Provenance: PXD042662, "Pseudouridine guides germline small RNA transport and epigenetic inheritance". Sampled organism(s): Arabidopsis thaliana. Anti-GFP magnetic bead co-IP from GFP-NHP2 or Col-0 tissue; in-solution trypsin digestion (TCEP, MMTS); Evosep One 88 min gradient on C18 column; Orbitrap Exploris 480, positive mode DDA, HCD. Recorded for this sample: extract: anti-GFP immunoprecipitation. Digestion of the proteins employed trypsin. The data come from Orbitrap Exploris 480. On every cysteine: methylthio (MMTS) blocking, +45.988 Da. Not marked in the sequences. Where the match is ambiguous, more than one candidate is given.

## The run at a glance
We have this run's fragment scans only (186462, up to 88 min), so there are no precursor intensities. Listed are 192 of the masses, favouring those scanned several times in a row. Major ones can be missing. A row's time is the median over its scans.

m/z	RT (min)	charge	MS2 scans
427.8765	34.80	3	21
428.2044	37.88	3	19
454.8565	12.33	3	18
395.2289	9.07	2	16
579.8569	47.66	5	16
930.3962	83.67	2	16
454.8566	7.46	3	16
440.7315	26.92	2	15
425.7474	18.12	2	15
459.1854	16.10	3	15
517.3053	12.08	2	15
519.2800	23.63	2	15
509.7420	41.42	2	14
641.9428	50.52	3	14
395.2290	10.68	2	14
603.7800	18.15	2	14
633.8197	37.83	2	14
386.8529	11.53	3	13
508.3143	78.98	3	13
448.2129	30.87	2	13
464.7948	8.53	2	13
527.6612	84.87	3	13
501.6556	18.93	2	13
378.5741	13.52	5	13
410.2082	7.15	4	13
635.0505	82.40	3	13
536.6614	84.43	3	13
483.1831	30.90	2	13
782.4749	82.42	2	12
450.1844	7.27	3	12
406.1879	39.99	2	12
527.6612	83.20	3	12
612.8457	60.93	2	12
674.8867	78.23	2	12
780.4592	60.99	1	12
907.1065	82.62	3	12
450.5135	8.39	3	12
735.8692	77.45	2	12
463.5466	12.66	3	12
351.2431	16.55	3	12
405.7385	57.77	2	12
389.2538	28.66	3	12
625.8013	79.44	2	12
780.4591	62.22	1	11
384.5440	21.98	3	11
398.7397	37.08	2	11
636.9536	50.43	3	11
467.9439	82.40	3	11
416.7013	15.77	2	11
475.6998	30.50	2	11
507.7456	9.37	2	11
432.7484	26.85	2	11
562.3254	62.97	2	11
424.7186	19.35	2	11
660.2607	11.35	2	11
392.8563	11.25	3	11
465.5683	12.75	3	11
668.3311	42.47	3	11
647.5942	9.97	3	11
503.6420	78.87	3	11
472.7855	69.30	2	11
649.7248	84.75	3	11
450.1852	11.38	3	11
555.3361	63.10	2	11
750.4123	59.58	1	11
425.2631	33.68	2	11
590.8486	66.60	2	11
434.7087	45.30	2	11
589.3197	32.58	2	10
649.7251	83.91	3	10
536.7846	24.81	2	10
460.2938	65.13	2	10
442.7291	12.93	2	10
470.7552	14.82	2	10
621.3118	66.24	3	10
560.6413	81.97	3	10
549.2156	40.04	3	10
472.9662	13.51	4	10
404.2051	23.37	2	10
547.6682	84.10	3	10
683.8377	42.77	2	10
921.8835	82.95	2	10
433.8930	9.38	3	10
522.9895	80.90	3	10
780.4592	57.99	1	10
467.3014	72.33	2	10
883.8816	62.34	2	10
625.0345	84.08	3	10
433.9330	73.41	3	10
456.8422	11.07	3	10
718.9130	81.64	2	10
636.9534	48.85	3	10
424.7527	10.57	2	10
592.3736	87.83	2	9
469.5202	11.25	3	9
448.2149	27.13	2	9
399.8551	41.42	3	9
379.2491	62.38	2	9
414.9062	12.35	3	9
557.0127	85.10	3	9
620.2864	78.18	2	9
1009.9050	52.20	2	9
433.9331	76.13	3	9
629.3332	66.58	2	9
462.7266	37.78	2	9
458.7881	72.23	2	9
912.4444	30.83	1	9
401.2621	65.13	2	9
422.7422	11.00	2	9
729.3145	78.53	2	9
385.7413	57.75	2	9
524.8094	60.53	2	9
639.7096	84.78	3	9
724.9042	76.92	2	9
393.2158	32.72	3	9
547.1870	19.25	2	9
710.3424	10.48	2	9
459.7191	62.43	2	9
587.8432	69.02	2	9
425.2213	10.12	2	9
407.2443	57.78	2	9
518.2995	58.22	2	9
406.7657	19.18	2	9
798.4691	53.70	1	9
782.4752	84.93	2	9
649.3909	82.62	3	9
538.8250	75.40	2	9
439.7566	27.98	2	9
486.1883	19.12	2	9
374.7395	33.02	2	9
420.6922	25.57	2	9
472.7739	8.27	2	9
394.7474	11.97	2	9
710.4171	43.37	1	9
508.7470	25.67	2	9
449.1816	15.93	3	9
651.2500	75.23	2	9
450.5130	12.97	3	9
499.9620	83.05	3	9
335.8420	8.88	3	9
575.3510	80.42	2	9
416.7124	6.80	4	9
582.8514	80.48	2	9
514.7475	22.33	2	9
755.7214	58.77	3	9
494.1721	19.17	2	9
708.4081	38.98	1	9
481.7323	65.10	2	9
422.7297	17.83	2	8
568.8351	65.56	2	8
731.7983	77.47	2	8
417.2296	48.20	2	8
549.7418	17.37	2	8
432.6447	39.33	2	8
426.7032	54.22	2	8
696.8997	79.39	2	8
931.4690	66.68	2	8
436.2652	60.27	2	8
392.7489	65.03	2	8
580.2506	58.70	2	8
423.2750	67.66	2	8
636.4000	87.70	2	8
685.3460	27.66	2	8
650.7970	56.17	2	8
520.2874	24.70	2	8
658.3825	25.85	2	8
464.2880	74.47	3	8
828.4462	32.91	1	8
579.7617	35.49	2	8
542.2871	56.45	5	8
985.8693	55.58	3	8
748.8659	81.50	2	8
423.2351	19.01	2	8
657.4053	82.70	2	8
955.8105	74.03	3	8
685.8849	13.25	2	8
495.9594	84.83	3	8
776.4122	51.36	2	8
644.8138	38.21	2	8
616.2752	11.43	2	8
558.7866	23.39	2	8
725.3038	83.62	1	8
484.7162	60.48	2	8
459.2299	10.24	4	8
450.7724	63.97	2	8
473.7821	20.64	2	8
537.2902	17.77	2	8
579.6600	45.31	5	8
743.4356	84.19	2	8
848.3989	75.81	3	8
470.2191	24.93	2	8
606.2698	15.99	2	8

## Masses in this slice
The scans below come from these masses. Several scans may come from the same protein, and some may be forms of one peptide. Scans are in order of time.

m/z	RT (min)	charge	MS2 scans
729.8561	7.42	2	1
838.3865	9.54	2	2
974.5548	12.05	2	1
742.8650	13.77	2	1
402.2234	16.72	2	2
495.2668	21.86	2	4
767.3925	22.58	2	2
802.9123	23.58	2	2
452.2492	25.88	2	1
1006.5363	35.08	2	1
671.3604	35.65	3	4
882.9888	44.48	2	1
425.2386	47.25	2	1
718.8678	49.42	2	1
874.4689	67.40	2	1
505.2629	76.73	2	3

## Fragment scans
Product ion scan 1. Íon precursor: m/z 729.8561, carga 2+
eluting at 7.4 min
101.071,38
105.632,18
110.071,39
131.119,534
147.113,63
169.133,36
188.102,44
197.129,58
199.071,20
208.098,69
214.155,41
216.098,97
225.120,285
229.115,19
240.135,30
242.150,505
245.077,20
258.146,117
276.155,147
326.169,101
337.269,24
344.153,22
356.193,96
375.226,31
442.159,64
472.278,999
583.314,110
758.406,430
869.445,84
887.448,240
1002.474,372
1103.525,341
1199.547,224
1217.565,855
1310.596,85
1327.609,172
Proposed peptide: LQNTDEGTQPVEK
Confidence: secure, 99%
Runners-up: nothing close
Fragment assignments: 472.278 y4, 1217.565 y11, 242.150 b2, 758.406 y7, 1002.474 y9, 1103.525 y10, 887.448 y8, 1199.547 y11-H2O, 1327.609 y12-H2O, 276.155 y2, 258.146 y2-H2O, 583.314 y5-NH3, 326.169 int(PVE), 216.098 int(NT), 356.193 b3, 869.445 y8-H2O, 147.113 y1, 197.129 int(PV), 188.102 int(NT-CO), 214.155 a2, 101.071 immonium Q, 169.133 int(PV-CO), 375.226 y3, 245.077 int(DE)

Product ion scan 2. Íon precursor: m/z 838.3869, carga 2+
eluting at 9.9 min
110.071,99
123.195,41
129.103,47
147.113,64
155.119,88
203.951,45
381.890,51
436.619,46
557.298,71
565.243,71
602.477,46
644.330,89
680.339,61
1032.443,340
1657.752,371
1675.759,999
Proposed peptide: (+26)-KSDSLSPGPTDSDTDK
Confidence: outside chance, 35%
Runners-up: nothing close
Fragment assignments: 1032.443 y10, 644.330 b6, 155.119 b1, 557.298 b5, 565.243 y5, 147.113 y1, 129.103 y1-H2O

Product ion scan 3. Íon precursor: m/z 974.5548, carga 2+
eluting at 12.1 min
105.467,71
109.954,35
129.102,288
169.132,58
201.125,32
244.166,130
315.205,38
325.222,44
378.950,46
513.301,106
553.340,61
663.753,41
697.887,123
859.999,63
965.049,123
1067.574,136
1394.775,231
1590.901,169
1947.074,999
Proposed peptide: EVKPVPTKPVTQEPTAPK at M+2
Confidence: favoured, 80%
Runners-up: EVKPVPTKPVTQ(deam)EPTAPK at M+1, outside chance, 10%
Deamidation and a 13C precursor both add about 1 Da.
Fragment assignments for the first candidate: 129.102 y1-H2O, 1067.574 y10, 244.166 y2, 965.049 precursor-NH3 2+, 513.301 y5, 553.340 b5, 325.222 int(VKP), 315.205 y3, 201.125 a2

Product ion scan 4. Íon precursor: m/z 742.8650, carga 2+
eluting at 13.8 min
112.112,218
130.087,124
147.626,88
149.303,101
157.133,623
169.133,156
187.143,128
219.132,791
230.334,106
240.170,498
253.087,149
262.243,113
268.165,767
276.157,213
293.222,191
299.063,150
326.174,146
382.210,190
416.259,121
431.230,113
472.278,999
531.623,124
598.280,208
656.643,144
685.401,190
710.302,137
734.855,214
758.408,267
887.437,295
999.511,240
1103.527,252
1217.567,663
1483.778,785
Against scan 1, this peptide measures about 26.02 Da heavier. Recurring here: scan 1's y2, y4, y7, y8, y10 and y11. Moved by the same mass: scan 1's b2 to 268.165, b3 to 382.210.
Proposed peptide: (+26)-LQNTDEGTQPVEK
Confidence: probable, 85%
Runners-up: nothing close
Fragment assignments: 472.278 y4, 268.165 b2, 1217.567 y11, 240.170 a2, 887.437 y8, 758.408 y7, 1103.527 y10, 112.112 a1, 276.157 y2, 598.280 b5, 382.210 b3, 326.174 int(PVE), 710.302 b6-NH3, 130.087 y1-NH3

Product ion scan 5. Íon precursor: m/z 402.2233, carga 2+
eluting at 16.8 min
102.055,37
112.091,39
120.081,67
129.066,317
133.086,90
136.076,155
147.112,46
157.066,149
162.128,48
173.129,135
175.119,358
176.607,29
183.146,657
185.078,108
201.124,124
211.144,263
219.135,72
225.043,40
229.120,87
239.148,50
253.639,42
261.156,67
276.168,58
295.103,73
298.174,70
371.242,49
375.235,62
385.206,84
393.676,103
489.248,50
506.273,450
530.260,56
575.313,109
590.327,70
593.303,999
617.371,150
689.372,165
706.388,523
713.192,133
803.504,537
Proposed peptide: PLSPYAR
Confidence: probable, 90%
Runners-up: nothing close
Fragment assignments: 593.303 y5, 183.146 a2, 706.388 y6, 506.273 y4, 175.119 y1, 211.144 b2, 136.076 immonium Y, 173.129 int(LS-CO), 201.124 int(LS), 298.174 b3, 489.248 y4-NH3, 253.639 y4 2+

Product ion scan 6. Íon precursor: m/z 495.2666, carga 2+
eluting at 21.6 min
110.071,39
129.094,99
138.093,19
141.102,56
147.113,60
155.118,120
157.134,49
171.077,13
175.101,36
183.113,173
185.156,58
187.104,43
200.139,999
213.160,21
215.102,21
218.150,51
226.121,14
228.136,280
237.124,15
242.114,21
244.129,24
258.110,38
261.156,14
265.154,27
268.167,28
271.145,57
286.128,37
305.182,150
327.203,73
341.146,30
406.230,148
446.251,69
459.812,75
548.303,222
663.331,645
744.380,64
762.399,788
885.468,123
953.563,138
Proposed peptide: NLVDAATSAK
Confidence: secure, 99%
Runners-up: nothing close
Fragment assignments: 200.139 a2, 762.399 y8, 663.331 y7, 228.136 b2, 548.303 y6, 305.182 y3, 406.230 y4, 327.203 b3, 147.113 y1, 218.150 y2, 258.110 int(DAA), 244.129 int(AAT), 213.160 int(LV), 215.102 int(VD)

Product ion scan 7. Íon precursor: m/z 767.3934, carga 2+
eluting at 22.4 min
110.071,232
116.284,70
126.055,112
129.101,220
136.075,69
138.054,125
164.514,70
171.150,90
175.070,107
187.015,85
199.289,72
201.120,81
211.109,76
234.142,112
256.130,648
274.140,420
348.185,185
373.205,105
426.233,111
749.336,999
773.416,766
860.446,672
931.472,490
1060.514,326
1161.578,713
Proposed peptide: SSVVTEASPTNLNSK
Confidence: secure, 99%
Runners-up: nothing close
Fragment assignments: 773.416 y7, 1161.578 y11, 860.446 y8, 256.130 b3-H2O, 931.472 y9, 274.140 b3, 1060.514 y10, 129.101 y1-H2O, 348.185 y3, 234.142 y2, 426.233 int(PTNL), 175.070 b2, 373.205 b4, 201.120 int(VT)

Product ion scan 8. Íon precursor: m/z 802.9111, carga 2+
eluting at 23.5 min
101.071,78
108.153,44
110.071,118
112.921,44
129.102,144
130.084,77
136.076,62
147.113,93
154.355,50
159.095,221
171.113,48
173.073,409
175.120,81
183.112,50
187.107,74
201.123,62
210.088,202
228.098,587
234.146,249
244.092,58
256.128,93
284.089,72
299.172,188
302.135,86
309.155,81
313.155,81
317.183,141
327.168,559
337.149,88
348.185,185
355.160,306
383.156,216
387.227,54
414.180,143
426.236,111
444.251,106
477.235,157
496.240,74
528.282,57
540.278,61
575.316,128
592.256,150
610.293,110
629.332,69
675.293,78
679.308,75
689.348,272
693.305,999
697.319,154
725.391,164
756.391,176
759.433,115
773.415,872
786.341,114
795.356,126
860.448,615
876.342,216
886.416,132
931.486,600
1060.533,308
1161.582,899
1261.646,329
Relative to scan 7, this peptide measures about 71.04 Da heavier. Recurring here: scan 7's y2, y3, y7, y8, y9, y10 and y11. Moved by the same mass: that scan's b4 to 444.251 (b5 here).
Proposed peptide: ASSVVTEASPTNLNSK
Confidence: secure, 99%
Runners-up: nothing close
Fragment assignments: 1161.582 y11, 773.415 y7, 860.448 y8, 931.486 y9, 228.098 b3-H2O, 327.168 b4-H2O, 1060.533 y10, 234.146 y2, 348.185 y3, 756.391 y7-NH3, 129.102 y1-H2O, 575.316 y5, 426.236 b5-H2O, 444.251 b5, 147.113 y1, 256.128 int(ASP), 302.135 int(TEA), 130.084 y1-NH3, 187.107 int(SV), 201.123 int(VT), 540.278 int(PTNLN), 387.227 int(SVVT), 183.112 int(VT-H2O)

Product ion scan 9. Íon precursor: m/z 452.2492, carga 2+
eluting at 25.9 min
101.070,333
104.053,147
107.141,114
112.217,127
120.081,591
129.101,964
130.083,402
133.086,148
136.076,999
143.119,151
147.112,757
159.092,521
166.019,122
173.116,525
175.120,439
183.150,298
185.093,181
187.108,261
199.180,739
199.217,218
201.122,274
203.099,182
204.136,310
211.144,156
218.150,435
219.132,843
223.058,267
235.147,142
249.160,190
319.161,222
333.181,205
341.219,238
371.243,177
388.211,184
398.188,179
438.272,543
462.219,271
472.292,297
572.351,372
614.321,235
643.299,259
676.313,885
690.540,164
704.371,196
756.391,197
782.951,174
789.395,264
Proposed peptide: LLDVEDAK at M+1
Confidence: probable, 90%
Runners-up: nothing close
Fragment assignments: 129.101 y1-H2O, 676.313 y6, 147.112 y1, 199.180 a2, 218.150 y2, 201.122 y2-NH3, 462.219 y4, 789.395 y7, 333.181 y3

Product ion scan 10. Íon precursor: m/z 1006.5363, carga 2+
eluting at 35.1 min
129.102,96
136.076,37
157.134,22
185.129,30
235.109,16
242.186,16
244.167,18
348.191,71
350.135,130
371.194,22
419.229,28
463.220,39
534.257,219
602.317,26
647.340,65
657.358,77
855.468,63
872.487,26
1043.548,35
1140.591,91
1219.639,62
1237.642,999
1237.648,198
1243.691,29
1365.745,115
Proposed peptide: AIYADLKPPTSPTPASTGPK
Confidence: secure, 99%
Runners-up: nothing close
Fragment assignments: 1237.642 y13, 534.257 b5, 1237.648 b12-NH3, 350.135 int(YAD), 1365.745 y14, 129.102 y1-H2O, 1140.591 y12, 657.358 y7, 348.191 b3, 647.340 b6, 1219.639 y13-H2O, 463.220 int(IYAD), 136.076 immonium Y, 1043.548 y11, 185.129 b2, 419.229 b4, 872.487 b8, 157.134 a2, 244.167 y2, 235.109 int(YA), 242.186 int(LK)

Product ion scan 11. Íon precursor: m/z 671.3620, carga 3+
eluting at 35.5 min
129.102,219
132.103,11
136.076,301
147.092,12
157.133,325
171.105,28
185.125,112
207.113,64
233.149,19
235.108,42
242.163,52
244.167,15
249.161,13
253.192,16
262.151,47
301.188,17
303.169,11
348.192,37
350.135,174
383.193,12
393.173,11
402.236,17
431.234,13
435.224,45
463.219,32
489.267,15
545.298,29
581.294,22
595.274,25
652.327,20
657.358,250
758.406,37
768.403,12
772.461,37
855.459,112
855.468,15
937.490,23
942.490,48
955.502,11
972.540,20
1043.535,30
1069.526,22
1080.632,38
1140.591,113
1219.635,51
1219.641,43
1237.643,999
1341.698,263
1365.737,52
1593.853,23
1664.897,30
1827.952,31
The same neutral mass as scan 10, at another charge and at about the same time. Recurring here: that scan's b3, y2, y7, y11, y12, y13 and y14.
Proposed peptide: AIYADLKPPTSPTPASTGPK
Confidence: secure, 99%
Runners-up: nothing close
Fragment assignments: 1237.643 y13, 157.133 a2, 136.076 immonium Y, 657.358 y7, 129.102 y1-H2O, 350.135 int(YAD), 1140.591 y12, 855.459 y9, 207.113 int(YA-CO), 1365.737 y14, 1219.635 y13-H2O, 942.490 y10, 235.108 int(YA), 758.406 y8, 348.192 b3, 463.219 int(IYAD), 1827.952 y18, 1043.535 y11, 1664.897 y17, 1593.853 y16, 581.294 int(PPTSPT), 301.188 y3, 402.236 y4, 489.267 y5, 244.167 y2, 383.193 int(PPTS)

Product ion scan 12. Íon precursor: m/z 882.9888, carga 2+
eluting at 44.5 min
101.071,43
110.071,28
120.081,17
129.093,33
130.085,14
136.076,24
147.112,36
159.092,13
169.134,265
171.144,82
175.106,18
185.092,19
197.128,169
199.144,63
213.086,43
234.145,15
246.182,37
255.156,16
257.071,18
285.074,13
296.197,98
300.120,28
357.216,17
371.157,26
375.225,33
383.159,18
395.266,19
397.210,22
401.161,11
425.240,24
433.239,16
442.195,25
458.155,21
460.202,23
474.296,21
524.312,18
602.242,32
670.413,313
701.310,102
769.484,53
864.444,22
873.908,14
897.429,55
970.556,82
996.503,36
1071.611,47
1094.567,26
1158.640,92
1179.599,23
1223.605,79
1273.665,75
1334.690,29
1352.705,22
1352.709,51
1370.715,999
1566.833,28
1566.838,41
Proposed peptide: VVPVPDSTSNVPVVEVK
Confidence: secure, 99%
Runners-up: nothing close
Fragment assignments: 1370.715 y13, 670.413 y6, 169.134 int(VP-CO), 197.128 int(VP), 296.197 b3, 1158.640 y11, 970.556 y9, 1273.665 y12, 199.144 b2, 769.484 y7, 1071.611 y10, 213.086 int(PD), 1566.838 y15, 246.182 y2, 996.503 b10, 147.112 y1, 375.225 y3, 602.242 int(PDSTSN), 300.120 int(PDS), 425.240 int(PVVE), 1352.705 y13-H2O, 864.444 b9-H2O, 474.296 y4, 395.266 b4, 185.092 int(PD-CO), 524.312 int(PVVEV), 357.216 y3-H2O, 130.085 y1-NH3

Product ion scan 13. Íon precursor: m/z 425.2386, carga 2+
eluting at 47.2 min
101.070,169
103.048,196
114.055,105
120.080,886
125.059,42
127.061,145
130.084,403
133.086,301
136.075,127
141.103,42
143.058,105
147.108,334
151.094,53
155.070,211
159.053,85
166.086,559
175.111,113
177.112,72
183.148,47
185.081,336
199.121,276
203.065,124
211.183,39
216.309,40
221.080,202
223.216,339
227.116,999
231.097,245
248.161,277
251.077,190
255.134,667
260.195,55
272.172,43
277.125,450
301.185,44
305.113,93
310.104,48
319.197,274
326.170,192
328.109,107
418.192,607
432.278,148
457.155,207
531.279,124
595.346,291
Proposed peptide: (+26)-IDYLATK
Confidence: probable, 90%
Runners-up: nothing close
Fragment assignments: 255.134 b2, 418.192 b3, 130.084 y1-NH3, 595.346 y5, 248.161 y2, 319.197 y3, 432.278 y4, 136.075 immonium Y, 531.279 b4, 301.185 y3-H2O

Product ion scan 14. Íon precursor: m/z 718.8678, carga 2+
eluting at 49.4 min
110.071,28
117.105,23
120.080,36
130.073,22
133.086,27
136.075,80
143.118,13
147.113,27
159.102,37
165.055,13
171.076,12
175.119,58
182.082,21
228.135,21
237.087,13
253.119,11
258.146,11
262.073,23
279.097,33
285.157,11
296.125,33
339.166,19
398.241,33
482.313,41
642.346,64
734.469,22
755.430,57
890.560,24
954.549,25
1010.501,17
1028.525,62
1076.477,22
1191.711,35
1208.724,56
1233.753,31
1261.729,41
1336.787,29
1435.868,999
Proposed peptide: KAEEALIESGLNY
Confidence: probable, 90%
Runners-up: nothing close
Fragment assignments: 136.075 immonium Y, 642.346 b6, 1028.525 b10, 755.430 b7, 279.097 y2-NH3, 296.125 y2, 182.082 y1

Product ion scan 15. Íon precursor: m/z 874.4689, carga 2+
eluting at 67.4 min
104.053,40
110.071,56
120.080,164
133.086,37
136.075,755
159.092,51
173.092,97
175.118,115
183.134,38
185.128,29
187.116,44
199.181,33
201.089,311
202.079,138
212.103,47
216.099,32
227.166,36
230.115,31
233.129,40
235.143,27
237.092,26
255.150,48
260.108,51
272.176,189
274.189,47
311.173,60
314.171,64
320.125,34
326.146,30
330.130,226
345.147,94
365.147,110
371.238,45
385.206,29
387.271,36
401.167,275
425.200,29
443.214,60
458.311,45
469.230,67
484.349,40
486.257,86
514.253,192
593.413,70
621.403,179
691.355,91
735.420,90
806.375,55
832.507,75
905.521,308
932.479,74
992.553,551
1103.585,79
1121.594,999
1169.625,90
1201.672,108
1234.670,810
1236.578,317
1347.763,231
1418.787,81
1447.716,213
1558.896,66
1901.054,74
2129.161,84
Proposed peptide: AEEALIESGLNYAIVR
Confidence: secure, 99%
Runners-up: nothing close
Fragment assignments: 1121.594 y10, 1234.670 y11, 136.075 immonium Y, 992.553 y9, 201.089 b2, 905.521 y8, 401.167 b4, 1347.763 y12, 330.130 b3, 514.253 b5, 175.118 y1, 173.092 a2, 735.420 y6, 486.257 a5, 1418.787 y13, 1103.585 y10-H2O, 314.171 int(EAL), 443.214 int(EEAL), 274.189 y2, 458.311 y4, 387.271 y3, 185.128 int(AL)

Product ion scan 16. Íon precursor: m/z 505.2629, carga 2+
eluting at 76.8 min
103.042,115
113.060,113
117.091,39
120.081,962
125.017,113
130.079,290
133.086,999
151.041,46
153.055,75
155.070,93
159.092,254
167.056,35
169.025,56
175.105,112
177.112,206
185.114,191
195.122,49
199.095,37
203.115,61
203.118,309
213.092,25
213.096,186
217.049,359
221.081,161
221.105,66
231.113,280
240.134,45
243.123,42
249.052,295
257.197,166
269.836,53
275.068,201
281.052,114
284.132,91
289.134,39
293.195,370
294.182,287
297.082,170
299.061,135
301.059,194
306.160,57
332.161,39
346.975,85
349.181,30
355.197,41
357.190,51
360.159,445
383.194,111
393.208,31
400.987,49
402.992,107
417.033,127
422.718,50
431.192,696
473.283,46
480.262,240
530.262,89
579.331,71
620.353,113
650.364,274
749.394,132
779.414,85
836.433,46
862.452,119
Proposed peptide: (+26)-FGEAVWFK
Confidence: probable, 90%
Runners-up: nothing close
Fragment assignments: 120.081 immonium F, 431.192 b4, 360.159 b3, 203.118 a2, 294.182 y2, 231.113 b2, 650.364 y5, 159.092 immonium W, 480.262 y3, 530.262 b5, 779.414 y6, 579.331 y4, 357.190 int(AVW), 836.433 y7, 332.161 a3

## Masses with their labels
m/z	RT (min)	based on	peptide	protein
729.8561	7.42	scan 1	LQNTDEGTQPVEK	TIC62
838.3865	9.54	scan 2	(+26)-KSDSLSPGPTDSDTDK (only a guess)	TIC62, if the peptide is right
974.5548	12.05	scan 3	EVKPVPTKPVTQEPTAPK at M+2 (uncertain)	TIC62
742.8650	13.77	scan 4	(+26)-LQNTDEGTQPVEK	TIC62
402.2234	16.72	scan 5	PLSPYAR	TIC62
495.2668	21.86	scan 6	NLVDAATSAK	TIC62
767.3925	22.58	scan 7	SSVVTEASPTNLNSK	TIC62
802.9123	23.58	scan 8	ASSVVTEASPTNLNSK	TIC62
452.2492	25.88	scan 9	LLDVEDAK at M+1	Uncharacterized protein (A0A178ULT4)
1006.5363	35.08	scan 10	AIYADLKPPTSPTPASTGPK	TIC62
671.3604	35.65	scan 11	AIYADLKPPTSPTPASTGPK	TIC62
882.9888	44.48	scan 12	VVPVPDSTSNVPVVEVK	TIC62
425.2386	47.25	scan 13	(+26)-IDYLATK	TIC62
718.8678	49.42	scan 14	KAEEALIESGLNY	TIC62
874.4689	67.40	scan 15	AEEALIESGLNYAIVR	TIC62
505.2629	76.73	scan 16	(+26)-FGEAVWFK	LHCB1.1 (or a close relative)

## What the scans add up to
- Scans 1, 3, 4, 5, 6, 7, 8, 10, 11, 12, 13, 14 and 15: 11 peptides of Protein TIC 62, chloroplastic (TIC62, Q8H0U5). These scans cover residues 64-79, 130-142, 186-202, 236-252, 344-361, 419-435, 444-450 and 537-556 of its 641 residues. Scan 2 may belong here too.